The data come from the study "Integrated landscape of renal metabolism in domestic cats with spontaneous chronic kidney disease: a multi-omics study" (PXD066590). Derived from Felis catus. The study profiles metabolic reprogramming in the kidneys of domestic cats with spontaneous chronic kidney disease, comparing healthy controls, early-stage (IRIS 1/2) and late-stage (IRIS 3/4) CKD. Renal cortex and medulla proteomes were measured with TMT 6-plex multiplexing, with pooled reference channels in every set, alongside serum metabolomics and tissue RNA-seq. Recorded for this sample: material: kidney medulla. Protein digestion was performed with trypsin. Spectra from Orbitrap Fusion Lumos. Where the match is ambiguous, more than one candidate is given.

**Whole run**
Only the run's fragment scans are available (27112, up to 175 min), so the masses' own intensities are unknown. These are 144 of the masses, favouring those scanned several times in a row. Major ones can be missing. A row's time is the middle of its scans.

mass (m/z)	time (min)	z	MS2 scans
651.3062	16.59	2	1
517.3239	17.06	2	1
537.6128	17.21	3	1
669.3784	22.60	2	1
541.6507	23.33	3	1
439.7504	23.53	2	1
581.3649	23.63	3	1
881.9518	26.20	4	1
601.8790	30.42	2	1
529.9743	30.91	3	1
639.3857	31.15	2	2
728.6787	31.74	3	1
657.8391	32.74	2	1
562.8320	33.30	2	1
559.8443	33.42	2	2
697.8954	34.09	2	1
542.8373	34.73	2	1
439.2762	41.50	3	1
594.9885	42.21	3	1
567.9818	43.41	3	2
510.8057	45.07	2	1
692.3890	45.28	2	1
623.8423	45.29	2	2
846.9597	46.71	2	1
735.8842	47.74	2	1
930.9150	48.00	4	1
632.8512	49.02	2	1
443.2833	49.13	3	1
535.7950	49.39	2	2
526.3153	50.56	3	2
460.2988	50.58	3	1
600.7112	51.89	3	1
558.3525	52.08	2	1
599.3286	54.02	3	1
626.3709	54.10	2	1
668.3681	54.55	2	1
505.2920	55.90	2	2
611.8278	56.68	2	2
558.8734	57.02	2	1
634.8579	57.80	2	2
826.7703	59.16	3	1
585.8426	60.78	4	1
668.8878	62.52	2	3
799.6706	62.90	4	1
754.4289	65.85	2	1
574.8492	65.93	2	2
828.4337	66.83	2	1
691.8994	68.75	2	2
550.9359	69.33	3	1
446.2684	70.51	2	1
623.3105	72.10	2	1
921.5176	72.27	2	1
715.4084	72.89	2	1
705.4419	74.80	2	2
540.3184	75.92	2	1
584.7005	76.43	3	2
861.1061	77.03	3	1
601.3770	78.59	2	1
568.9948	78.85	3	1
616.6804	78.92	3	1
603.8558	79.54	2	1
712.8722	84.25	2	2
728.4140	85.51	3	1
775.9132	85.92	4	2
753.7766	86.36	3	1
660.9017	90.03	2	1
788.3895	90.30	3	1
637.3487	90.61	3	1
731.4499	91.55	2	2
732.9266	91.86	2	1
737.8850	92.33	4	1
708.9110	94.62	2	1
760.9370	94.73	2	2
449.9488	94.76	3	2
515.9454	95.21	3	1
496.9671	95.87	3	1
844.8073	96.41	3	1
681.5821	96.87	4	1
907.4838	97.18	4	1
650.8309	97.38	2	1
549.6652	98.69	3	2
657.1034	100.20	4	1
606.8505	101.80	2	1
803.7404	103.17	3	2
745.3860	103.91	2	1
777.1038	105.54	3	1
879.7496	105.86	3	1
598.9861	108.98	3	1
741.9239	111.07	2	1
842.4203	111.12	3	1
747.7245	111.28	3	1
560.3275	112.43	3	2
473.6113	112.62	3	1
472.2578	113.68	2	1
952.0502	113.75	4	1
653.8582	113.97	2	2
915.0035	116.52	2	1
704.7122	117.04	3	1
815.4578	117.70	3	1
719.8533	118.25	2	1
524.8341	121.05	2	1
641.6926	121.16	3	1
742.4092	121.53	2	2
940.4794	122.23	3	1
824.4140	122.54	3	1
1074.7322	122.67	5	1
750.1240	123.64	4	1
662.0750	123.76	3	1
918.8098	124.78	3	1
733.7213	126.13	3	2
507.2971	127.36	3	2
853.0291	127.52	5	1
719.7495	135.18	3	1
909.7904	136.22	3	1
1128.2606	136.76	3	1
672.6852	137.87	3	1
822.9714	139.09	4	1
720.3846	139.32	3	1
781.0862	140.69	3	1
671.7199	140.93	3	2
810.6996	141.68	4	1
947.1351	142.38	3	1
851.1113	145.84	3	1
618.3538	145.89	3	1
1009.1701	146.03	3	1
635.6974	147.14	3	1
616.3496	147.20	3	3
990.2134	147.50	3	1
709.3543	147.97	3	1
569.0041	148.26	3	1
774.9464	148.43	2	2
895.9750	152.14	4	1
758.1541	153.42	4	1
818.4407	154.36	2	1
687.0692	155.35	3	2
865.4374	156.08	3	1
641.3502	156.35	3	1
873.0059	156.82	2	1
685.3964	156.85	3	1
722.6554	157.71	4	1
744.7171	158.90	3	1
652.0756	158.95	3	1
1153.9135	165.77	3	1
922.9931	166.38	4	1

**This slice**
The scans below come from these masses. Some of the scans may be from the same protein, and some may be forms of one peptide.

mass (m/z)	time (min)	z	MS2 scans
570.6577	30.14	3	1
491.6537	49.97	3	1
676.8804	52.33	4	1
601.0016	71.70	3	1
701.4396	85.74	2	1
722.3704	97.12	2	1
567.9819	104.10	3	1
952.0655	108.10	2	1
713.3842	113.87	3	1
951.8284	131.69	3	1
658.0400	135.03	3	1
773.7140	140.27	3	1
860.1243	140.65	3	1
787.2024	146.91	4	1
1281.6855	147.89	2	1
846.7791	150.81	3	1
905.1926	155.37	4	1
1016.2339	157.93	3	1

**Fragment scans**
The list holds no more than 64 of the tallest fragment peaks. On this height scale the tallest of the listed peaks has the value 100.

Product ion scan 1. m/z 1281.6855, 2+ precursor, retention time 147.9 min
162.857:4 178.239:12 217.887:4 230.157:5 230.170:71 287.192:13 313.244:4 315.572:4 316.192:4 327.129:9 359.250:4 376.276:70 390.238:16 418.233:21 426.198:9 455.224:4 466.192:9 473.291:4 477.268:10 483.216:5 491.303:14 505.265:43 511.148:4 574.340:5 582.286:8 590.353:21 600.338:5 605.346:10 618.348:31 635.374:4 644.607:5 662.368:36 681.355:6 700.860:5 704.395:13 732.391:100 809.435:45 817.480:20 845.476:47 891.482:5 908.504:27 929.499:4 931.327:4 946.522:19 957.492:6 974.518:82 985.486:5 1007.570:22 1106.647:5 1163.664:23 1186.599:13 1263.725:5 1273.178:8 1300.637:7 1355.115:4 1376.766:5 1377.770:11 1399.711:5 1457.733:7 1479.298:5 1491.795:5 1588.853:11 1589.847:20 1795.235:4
Labelled peaks:
732.391 b5
974.518 b7
230.170 whole tag
376.276 y1
845.476 b6
809.435 y5
505.265 b3
662.368 y4
618.348 b4
908.504 y6
1163.664 y9
1007.570 y7
418.233 b2
590.353 a4
1589.847 y13 isotope
817.480 a6
946.522 a7
390.238 a2
491.303 y2
1186.599 b9
704.395 a5
287.192 b1
1588.853 y13
605.346 y3
477.268 a3
426.198 int PDNV
327.129 int PDN
1273.178 parent-NH3++
582.286 int PDNVGV
1300.637 b10
957.492 b7-NH3
1399.711 b11
483.216 int PDNVG
600.338 b4-H2O
1106.647 y8
1491.795 y12
1376.766 y11
891.482 y6-NH3
473.291 y2-H2O
359.250 y1-NH3
Peptide candidates:
#1 (tmt)-GMSLNLEPDNVGVVVFGNDK(tmt) 0.99
From: ATP synthase subunit alpha (ATP5F1A, A0ABI7YD11)

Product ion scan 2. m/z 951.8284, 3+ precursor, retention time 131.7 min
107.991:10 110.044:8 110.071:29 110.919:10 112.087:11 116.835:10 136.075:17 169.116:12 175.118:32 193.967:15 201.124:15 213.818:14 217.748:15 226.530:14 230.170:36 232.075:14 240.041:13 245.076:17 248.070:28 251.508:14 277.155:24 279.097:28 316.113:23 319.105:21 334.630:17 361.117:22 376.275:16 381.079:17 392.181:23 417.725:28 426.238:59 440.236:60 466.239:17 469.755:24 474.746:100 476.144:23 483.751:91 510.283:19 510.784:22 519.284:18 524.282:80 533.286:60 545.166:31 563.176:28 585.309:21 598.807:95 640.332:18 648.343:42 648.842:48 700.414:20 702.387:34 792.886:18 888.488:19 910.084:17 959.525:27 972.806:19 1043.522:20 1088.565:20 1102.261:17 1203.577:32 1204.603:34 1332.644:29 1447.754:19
Labelled peaks:
474.746 b7-H2O++
598.807 b9++
483.751 b7++
524.282 b8-H2O++
440.236 b6++
533.286 b8++
648.842 b10++ isotope
648.343 b10++
230.170 whole tag
702.387 y8
175.118 y1
1203.577 y13
1332.644 y14
110.071 imm(H)
959.525 y11
316.113 int DEA
1088.565 y12
888.488 y10
245.076 int ED
201.124 int VT
112.087 imm(R-NH3)
Peptide candidates:
#1 (tmt)-VQNNGHSVMVLLEDEASVTGGGLAAR 0.90
From: Carbonic anhydrase (CA4, A0ABI7XS31)

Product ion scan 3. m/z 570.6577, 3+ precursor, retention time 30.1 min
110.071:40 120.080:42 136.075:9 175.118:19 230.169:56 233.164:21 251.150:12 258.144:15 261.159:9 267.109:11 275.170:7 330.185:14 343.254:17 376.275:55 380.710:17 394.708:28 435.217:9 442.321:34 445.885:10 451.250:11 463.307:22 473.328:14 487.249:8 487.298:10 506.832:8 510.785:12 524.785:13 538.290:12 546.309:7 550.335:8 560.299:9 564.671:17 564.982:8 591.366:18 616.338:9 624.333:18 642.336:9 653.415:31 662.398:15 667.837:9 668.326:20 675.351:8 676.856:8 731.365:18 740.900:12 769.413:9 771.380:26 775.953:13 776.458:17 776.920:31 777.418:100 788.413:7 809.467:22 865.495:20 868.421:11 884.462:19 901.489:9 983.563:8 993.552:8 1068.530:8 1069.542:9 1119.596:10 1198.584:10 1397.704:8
Labelled peaks:
230.169 whole tag
376.275 y1
120.080 imm(F)
394.708 b5++
771.380 b5-NH3
463.307 y2
809.467 y5
884.462 b6-NH3
591.366 y3
624.333 b9++
662.398 y4
330.185 b4++
524.785 b7++
451.250 b6++
1119.596 b8
560.299 b8++
901.489 b6
667.837 b10++
642.336 b4-NH3
564.982 parent-NH3+++
788.413 b5
Peptide candidates:
#1 (tmt)-ASRDEIFAQSK(tmt) 0.99
From: Myosin heavy chain 10 (MYH10, A0ABI7Z1Y0)

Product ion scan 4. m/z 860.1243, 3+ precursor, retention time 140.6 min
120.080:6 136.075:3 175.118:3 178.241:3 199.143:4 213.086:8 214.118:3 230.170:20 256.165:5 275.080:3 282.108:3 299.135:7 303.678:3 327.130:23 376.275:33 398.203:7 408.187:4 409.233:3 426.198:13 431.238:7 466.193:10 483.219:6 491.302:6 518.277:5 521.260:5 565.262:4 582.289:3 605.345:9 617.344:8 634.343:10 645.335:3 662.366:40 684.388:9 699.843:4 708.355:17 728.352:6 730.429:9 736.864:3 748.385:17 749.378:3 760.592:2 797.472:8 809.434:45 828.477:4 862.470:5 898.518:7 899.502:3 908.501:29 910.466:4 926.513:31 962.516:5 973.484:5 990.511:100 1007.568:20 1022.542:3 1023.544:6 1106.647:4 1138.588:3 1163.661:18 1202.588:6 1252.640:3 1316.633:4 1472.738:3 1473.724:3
Compared with scan 1, this peptide measures about 15.99 Da heavier. Shared peaks include scan 1's y2, y3, y4, y5, y6, y7, y8 and y9. Moved by the same mass: scan 1's b3 to 521.260, b4 to 634.343, b5 to 748.385, b7 to 990.511, b9 to 1202.588.
Labelled peaks:
990.511 b7
809.434 y5
662.366 y4
376.275 y1
926.513 b7-CH4SO
908.501 y6
327.130 int PDN
1007.568 y7
230.170 whole tag
1163.661 y9
748.385 b5
426.198 int PDNV
634.343 b4
605.345 y3
684.388 b5-CH4SO
213.086 int PD
797.472 b6-CH4SO
491.302 y2
120.080 imm(F)
1202.588 b9
483.219 int PDNVG
521.260 b3
973.484 b7-NH3
962.516 a7
256.165 int VGV
1106.647 y8
199.143 int VV
1316.633 b10
214.118 int NV
1252.640 b10-CH4SO
1138.588 b9-CH4SO
582.289 int PDNVGV
645.335 y4-NH3
Peptide candidates:
#1 (tmt)-GM(ox)SLNLEPDNVGVVVFGNDK(tmt) 0.99
From: ATP synthase subunit alpha (ATP5F1A, A0ABI7YD11)

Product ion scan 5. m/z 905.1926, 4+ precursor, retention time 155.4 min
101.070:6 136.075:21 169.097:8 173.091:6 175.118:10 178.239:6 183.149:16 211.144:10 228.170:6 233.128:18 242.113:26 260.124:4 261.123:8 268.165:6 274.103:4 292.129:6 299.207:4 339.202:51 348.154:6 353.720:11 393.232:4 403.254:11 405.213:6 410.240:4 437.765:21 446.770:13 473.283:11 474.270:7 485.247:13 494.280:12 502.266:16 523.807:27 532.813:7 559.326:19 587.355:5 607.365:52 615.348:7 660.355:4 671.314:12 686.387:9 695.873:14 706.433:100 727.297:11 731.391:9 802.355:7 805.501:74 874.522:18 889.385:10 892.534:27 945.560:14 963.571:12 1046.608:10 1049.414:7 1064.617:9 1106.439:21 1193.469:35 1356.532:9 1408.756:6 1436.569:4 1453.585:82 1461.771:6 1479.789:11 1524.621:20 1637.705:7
Labelled peaks:
706.433 b4
1453.585 y12
805.501 b5
607.365 b3
339.202 int PLQ
1193.469 y10
892.534 b6
242.113 int SAT-H2O
1106.439 y9
136.075 imm(Y)
1524.621 y13
233.128 int PY-CO
874.522 b6-H2O
183.149 int PL-CO
502.266 int PLQY
945.560 b7-H2O
485.247 y3
963.571 b7
671.314 y5
494.280 b2
1479.789 b13
727.297 y12++
175.118 y1
889.385 y7
211.144 int PL
1046.608 b8-H2O
1356.532 y11
1064.617 b8
686.387 int PLQYLA
169.097 int AP
261.123 int PY
1637.705 y14
615.348 int PLQYL
802.355 y6
1049.414 y8
1408.756 b12
405.213 int LQY
101.070 imm(Q)
348.154 int PYS
292.129 int QY
1461.771 b13-H2O
173.091 int AT
274.103 int ASD
393.232 b1
410.240 int APLQ
1436.569 y12-NH3
260.124 int SAT
Peptide candidates:
#1 (tmt)-YTIVVSATASDAAPLQYLAPYSGC(cam)SMGEYFR 0.99
From: ATP synthase subunit alpha (ATP5F1A, A0ABI7YD11)

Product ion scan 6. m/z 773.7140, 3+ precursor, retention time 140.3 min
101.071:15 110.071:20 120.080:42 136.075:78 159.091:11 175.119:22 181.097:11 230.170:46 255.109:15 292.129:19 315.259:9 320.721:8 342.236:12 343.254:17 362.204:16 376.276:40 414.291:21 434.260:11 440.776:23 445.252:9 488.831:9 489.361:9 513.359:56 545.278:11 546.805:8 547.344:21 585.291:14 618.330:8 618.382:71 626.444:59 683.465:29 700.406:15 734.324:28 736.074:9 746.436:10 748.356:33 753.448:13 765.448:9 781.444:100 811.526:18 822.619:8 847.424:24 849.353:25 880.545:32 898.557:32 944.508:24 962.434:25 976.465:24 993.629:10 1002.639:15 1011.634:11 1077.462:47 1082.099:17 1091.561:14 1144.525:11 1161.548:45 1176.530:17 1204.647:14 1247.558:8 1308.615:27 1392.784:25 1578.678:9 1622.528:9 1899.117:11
Labelled peaks:
781.444 b5
136.075 imm(Y)
618.382 b4
1077.462 y9
230.170 whole tag
120.080 imm(F)
734.324 y6
962.434 y8
849.353 y7
944.508 b6
175.119 y1
547.344 b3
1176.530 y10
101.071 imm(Q)
753.448 a5
434.260 b2
445.252 y4
1247.558 y11
Peptide candidates:
#1 (tmt)-GFLAYYQAVDLDEC(cam)AAQR 0.99
From: complement subcomponent C1r (C1R, A0ABI7YST5)

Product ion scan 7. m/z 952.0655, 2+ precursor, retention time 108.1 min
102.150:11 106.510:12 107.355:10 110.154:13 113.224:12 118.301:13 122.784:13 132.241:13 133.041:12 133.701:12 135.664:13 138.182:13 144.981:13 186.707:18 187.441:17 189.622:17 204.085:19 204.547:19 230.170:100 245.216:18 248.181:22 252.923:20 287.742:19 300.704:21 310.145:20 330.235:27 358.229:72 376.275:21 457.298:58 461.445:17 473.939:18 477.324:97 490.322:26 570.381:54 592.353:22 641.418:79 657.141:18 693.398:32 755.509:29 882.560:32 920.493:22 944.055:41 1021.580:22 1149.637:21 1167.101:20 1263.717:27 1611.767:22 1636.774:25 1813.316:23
Labelled peaks:
230.170 whole tag
477.324 y2
641.418 b4
358.229 b1
457.298 b2
570.381 b3
693.398 y4
882.560 b6
330.235 a1
592.353 y3
1021.580 y7
376.275 y1
1149.637 y8
Peptide candidates:
#1 (tmt)-QVLALQSQLTDTK(tmt) 0.99
From: Myosin heavy chain 10 (MYH10, A0ABI7Z1Y0)

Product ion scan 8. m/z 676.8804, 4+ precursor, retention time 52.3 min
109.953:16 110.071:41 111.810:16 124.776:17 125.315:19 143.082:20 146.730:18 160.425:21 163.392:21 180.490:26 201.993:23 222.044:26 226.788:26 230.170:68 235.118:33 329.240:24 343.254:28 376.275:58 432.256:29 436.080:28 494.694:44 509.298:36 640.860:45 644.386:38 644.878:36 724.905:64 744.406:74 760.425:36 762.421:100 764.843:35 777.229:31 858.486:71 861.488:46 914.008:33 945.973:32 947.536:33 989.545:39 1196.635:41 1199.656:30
Labelled peaks:
762.421 b6
744.406 b6-H2O
858.486 y15++
230.170 whole tag
724.905 y12++
376.275 y1
861.488 b7
640.860 y10++
110.071 imm(H)
989.545 b8
644.386 y4-NH3
760.425 y13++
235.118 int PH
914.008 y16-NH3++
947.536 y7
Peptide candidates:
#1 (tmt)-TVTSGSVQPVAPAPHVGQTVDAK(tmt) 0.90
From: RAB11 family interacting protein 5 (RAB11FIP5, A0ABI7XL84)

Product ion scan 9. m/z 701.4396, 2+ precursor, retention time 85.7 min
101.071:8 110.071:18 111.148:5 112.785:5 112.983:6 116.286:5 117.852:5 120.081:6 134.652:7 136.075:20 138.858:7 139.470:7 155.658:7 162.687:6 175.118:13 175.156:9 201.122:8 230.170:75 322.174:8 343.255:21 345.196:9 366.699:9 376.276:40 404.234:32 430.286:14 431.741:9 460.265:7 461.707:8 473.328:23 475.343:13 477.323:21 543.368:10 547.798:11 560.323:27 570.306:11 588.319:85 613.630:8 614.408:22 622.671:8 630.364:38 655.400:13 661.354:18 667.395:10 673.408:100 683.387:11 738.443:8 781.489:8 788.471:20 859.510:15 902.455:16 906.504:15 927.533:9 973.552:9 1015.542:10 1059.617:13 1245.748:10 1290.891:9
Labelled peaks:
673.408 y4-H2O
230.170 whole tag
376.276 y1
614.408 b4
343.255 b1
788.471 y5
859.510 y6
430.286 b2
475.343 y2
1059.617 y8
543.368 b3
927.533 b7
Peptide candidates:
#1 (tmt)-ISLAPTDVK(tmt) 0.99
From: Sm domain-containing protein (ATXN2L, A0ABI7Z3K6)

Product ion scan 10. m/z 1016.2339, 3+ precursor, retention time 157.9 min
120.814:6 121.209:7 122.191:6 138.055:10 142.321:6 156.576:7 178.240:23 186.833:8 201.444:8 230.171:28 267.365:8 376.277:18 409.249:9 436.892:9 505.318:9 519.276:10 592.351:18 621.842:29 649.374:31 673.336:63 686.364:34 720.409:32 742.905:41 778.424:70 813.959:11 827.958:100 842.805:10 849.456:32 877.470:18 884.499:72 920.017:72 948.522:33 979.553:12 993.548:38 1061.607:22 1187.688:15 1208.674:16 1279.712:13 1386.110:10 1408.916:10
Labelled peaks:
827.958 b11++
884.499 b12++
920.017 b13++
778.424 b10++
673.336 b4
742.905 b9++
993.548 b14++
686.364 b8++
948.522 y7
720.409 y5
849.456 y6
649.374 y4
621.842 b7++
230.171 whole tag
1061.607 y8
592.351 y3
376.277 y1
1208.674 y9
1187.688 y18++
1279.712 y10
505.318 y2
Peptide candidates:
#1 (tmt)-EAQDPK(tmt)DEIAVLAFLVEAGSEK(tmt) 0.99
From: Carbonic anhydrase (CA4, A0ABI7XS31)

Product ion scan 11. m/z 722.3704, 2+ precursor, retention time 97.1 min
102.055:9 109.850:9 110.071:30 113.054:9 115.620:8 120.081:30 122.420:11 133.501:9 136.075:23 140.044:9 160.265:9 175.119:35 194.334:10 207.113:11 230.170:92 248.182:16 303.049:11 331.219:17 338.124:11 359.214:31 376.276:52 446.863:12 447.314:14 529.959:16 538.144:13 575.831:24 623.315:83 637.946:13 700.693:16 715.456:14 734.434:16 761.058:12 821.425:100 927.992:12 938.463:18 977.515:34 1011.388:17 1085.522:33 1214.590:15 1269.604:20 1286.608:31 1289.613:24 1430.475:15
Labelled peaks:
821.425 b5
230.170 whole tag
623.315 y5
175.119 y1
977.515 b7
1085.522 y9
359.214 b1
120.081 imm(F)
136.075 imm(Y)
938.463 y8
331.219 a1
102.055 imm(E)
Peptide candidates:
#1 (tmt)-EFSIDVGYER 0.95
From: Actin related protein 3 (ACTR3, A0ABI7YWM1)

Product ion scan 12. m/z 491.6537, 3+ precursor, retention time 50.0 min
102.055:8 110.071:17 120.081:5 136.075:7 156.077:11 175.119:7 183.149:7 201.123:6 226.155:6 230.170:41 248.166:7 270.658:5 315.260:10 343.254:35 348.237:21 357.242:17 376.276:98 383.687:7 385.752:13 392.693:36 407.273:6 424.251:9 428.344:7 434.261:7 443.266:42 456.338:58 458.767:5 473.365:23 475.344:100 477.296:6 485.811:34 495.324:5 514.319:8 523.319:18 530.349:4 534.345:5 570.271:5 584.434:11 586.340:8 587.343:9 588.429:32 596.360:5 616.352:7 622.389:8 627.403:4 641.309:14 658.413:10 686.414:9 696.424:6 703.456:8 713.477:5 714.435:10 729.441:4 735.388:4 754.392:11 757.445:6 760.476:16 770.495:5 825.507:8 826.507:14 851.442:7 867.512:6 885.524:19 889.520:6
Labelled peaks:
475.344 y2
376.276 y1
443.266 b6++
230.170 whole tag
588.429 y3
348.237 b4-H2O++
885.524 b6
357.242 b4++
760.476 y5
385.752 b5++
584.434 b3
102.055 imm(E)
703.456 y4
434.261 b6-H2O++
867.512 b6-H2O
889.520 y6
770.495 b5
713.477 b4
Peptide candidates:
#1 LIK(tmt)EGDIVK(tmt) 0.99
From: ATP synthase subunit alpha (ATP5F1A, A0ABI7YD11)

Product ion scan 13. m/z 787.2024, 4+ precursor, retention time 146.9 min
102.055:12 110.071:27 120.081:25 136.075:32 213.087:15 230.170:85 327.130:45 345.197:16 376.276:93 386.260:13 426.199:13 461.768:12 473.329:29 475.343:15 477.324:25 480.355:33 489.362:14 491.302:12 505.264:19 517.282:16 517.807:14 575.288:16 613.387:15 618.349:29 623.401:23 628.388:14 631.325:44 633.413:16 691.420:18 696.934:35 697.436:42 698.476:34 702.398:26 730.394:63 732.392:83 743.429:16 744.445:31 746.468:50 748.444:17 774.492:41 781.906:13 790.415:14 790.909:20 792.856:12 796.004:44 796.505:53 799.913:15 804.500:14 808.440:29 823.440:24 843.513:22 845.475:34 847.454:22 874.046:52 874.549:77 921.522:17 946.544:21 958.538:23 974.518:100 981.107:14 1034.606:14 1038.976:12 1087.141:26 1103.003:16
Against scan 1, the neutral mass is about 583.42 Da heavier. Recurring here: that scan's b3, b4, b5, b6, b7 and y1.
Labelled peaks:
974.518 b7
376.276 y1
230.170 whole tag
732.392 b5
874.549 y12++ isotope
796.505 y10++ isotope
874.046 y12++
746.468 y9++
327.130 int PDN
796.004 y10++
697.436 y8++ isotope
696.934 y8++
845.475 b6
480.355 y4++
618.349 b4
120.081 imm(F)
623.401 y7++
505.264 b3
489.362 y2
426.199 int PDNV
102.055 imm(E)
Peptide candidates:
#1 (tmt)-GMSLNLEPDNVGVVVFGNDK(tmt)LIK(tmt) 0.99
From: ATP synthase subunit alpha (ATP5F1A, A0ABI7YD11)

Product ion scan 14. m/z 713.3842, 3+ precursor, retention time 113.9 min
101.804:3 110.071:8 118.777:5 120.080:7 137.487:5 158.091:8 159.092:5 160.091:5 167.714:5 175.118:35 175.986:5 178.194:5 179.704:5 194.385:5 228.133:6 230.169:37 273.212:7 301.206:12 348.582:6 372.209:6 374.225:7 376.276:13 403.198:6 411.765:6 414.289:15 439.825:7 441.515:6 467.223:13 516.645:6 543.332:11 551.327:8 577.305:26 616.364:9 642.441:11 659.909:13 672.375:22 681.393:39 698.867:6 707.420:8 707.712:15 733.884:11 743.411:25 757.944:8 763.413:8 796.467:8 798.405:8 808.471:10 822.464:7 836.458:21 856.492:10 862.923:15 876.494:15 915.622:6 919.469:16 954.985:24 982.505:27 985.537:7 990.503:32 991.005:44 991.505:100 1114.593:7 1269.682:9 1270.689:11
Labelled peaks:
230.169 whole tag
175.118 y1
982.505 b13++
577.305 y7++
743.411 b5
672.375 b4
836.458 b11++
919.469 y13++
707.712 parent-NH3+++
414.289 b2
862.923 y12++
467.223 y3
301.206 b1
543.332 b3
733.884 y10++
856.492 b6
158.091 y1-NH3
707.420 b9++
798.405 y11++
985.537 b7
273.212 a1
Peptide candidates:
#1 (tmt)-ALEEALEAK(tmt)EEYER 0.99
From: Myosin heavy chain 10 (MYH10, A0ABI7Z1Y0)

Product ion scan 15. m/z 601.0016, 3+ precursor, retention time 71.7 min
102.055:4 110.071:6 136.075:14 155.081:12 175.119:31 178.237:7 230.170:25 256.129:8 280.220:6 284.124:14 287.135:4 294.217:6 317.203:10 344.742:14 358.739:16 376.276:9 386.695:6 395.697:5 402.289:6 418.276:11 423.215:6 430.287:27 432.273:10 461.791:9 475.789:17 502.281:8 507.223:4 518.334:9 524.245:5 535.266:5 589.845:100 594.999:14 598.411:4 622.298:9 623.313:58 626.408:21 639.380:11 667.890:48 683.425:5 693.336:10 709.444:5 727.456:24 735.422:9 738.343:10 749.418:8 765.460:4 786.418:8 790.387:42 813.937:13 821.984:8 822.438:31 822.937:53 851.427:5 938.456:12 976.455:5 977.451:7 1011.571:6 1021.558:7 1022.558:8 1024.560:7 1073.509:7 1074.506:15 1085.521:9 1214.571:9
Relative to scan 11, this peptide measures about 357.26 Da heavier. The peaks in common include that scan's y1, y5, y8 and y9.
Labelled peaks:
589.845 b6++
623.313 y5
667.890 b8++
175.119 y1
230.170 whole tag
475.789 b4++
358.739 b2++
136.075 imm(Y)
594.999 parent-H2O+++
813.937 b10++
938.456 y8
639.380 b7++
738.343 y6
432.273 b3++
1214.571 y10
1085.521 y9
749.418 b9++
294.217 b1++
524.245 y4
851.427 y7
102.055 imm(E)
287.135 y2-NH3
507.223 y4-NH3
Peptide candidates:
#1 (tmt)-K(tmt)EFSIDVGYER 0.99
From: Actin related protein 3 (ACTR3, A0ABI7YWM1)

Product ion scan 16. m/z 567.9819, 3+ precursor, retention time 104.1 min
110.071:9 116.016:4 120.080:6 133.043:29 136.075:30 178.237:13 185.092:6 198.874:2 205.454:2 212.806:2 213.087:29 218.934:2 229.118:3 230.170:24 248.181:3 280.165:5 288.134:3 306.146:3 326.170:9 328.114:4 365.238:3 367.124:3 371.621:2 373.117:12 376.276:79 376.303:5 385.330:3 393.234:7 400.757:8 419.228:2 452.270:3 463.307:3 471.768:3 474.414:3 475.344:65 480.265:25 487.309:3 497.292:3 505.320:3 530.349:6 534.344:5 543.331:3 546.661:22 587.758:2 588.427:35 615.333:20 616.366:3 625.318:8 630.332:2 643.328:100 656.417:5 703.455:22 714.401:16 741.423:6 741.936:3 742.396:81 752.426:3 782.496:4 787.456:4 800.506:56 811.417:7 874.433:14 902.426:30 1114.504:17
Labelled peaks:
643.328 b3
742.396 b4
376.276 y1
475.344 y2
800.506 y5
588.427 y3
136.075 imm(Y)
902.426 b5
213.087 int PD
133.043 imm(C(cam))
480.265 b2
230.170 whole tag
703.455 y4
615.333 a3
1114.504 b7
714.401 a4
874.433 a5
373.117 int C(cam)PD
326.170 int PDL
625.318 b3-H2O
400.757 y5++
393.234 b1
185.092 int PD-CO
782.496 y5-H2O
229.118 int DL
452.270 a2
471.768 y6-H2O++
365.238 a1
Peptide candidates:
#1 (tmt)-YSYVC(cam)PDLVK(tmt) 0.99
From: Actin related protein 3 (ACTR3, A0ABI7YWM1)

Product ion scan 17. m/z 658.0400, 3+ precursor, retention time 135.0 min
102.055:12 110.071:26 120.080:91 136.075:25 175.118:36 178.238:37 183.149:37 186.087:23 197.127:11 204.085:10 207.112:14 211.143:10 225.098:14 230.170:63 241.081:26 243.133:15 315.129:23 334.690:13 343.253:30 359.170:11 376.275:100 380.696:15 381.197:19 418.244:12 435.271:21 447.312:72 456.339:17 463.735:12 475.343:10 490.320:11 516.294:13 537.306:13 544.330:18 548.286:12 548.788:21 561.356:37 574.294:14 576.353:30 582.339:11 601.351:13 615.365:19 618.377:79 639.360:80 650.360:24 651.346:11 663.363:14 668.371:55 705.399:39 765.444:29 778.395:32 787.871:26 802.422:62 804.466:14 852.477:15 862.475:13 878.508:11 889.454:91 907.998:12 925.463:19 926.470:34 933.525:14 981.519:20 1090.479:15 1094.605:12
Labelled peaks:
376.275 y1
120.080 imm(F)
618.377 y4
447.312 y2
230.170 whole tag
668.371 b6
561.356 y3
765.444 y5
650.360 b6-H2O
981.519 y7
544.330 y3-NH3
852.477 y6
601.351 y4-NH3
537.306 b5-NH3
1094.605 y8
102.055 imm(E)
651.346 b6-NH3
878.508 b8
Peptide candidates:
#1 QLLQANPILESFGNAK(tmt) 0.99
From: Myosin heavy chain 10 (MYH10, A0ABI7Z1Y0)

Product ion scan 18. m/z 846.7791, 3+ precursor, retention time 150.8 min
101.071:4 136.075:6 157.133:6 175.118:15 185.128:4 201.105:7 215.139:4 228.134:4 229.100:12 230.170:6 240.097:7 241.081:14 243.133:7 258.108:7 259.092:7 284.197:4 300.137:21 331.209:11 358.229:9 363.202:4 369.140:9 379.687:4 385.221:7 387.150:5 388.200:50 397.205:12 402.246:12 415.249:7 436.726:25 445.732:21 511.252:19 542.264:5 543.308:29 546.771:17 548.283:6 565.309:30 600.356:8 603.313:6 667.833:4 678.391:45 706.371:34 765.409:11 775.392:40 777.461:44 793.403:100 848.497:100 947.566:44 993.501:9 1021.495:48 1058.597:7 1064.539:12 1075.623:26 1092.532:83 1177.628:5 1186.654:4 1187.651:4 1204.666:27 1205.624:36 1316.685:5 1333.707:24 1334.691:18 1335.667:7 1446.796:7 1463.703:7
Labelled peaks:
848.497 y8
793.403 b5
1092.532 b8
1021.495 b7
678.391 y6
777.461 y7
947.566 y9
775.392 b5-H2O
1205.624 b9
706.371 b4
565.309 y5
543.308 b3
1204.666 y11
1075.623 y10
1333.707 y12
300.137 int PMA
175.118 y1
241.081 int EE-H2O
402.246 y4
229.100 int PM
1064.539 a8
765.409 a5
331.209 y3
993.501 a7
369.140 int EEQ-H2O
358.229 b1
240.097 int EQ-H2O
1463.703 b11
258.108 int EQ
259.092 int EE
201.105 int PM-CO
243.133 int IE
415.249 b2
1058.597 y10-NH3
385.221 y4-NH3
1446.796 y13
136.075 imm(Y)
157.133 int AI-CO
230.170 whole tag
548.283 y5-NH3
387.150 int EEQ
1177.628 a9
1316.685 y12-NH3
542.264 int PMAIE
185.128 int AI
215.139 int IE-CO
1187.651 y11-NH3
228.134 int QV
101.071 imm(Q)
284.197 int AVI
1186.654 y11-H2O
Peptide candidates:
#1 (tmt)-QGQYSPMAIEEQVAVIYAGVR 0.99
From: ATP synthase subunit alpha (ATP5F1A, A0ABI7YD11)

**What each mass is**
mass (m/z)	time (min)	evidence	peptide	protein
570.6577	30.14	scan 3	(tmt)-ASRDEIFAQSK(tmt)	MYH10
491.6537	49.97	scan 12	LIK(tmt)EGDIVK(tmt)	ATP5F1A
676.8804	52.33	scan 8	(tmt)-TVTSGSVQPVAPAPHVGQTVDAK(tmt)	RAB11FIP5
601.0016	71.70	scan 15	(tmt)-K(tmt)EFSIDVGYER	ACTR3
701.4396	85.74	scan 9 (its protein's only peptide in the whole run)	(tmt)-ISLAPTDVK(tmt)	ATXN2L (rests on one peptide)
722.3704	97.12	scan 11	(tmt)-EFSIDVGYER	ACTR3
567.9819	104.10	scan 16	(tmt)-YSYVC(cam)PDLVK(tmt)	ACTR3
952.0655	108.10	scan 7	(tmt)-QVLALQSQLTDTK(tmt)	MYH10
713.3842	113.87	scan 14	(tmt)-ALEEALEAK(tmt)EEYER	MYH10
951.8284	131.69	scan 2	(tmt)-VQNNGHSVMVLLEDEASVTGGGLAAR	CA4
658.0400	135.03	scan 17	QLLQANPILESFGNAK(tmt)	MYH10
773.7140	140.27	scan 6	(tmt)-GFLAYYQAVDLDEC(cam)AAQR	C1R
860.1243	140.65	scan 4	(tmt)-GM(ox)SLNLEPDNVGVVVFGNDK(tmt)	ATP5F1A
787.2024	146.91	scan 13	(tmt)-GMSLNLEPDNVGVVVFGNDK(tmt)LIK(tmt)	ATP5F1A
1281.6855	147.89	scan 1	(tmt)-GMSLNLEPDNVGVVVFGNDK(tmt)	ATP5F1A
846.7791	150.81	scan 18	(tmt)-QGQYSPMAIEEQVAVIYAGVR	ATP5F1A
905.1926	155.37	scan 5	(tmt)-YTIVVSATASDAAPLQYLAPYSGC(cam)SMGEYFR	ATP5F1A
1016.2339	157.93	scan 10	(tmt)-EAQDPK(tmt)DEIAVLAFLVEAGSEK(tmt)	CA4

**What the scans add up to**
- Scans 1, 4, 5, 12, 13 and 18: 5 peptides of ATP synthase subunit alpha (ATP5F1A, A0ABI7YD11). These scans cover residues 104-132, 271-301 and 473-493 of its 553 residues.
- Scans 2 and 10: 2 peptides of Carbonic anhydrase (CA4, A0ABI7XS31). These scans cover residues 83-108 and 155-176 of its 313 residues.
- Scans 3, 7, 14 and 17: 4 peptides of Myosin heavy chain 10 (MYH10, A0ABI7Z1Y0). These scans cover residues 217-232, 1386-1398, 1512-1525 and 1687-1697 of its 2026 residues.
- Scans 11, 15 and 16: 3 peptides of Actin related protein 3 (ACTR3, A0ABI7YWM1). These scans cover residues 231-240 and 265-275 of its 437 residues.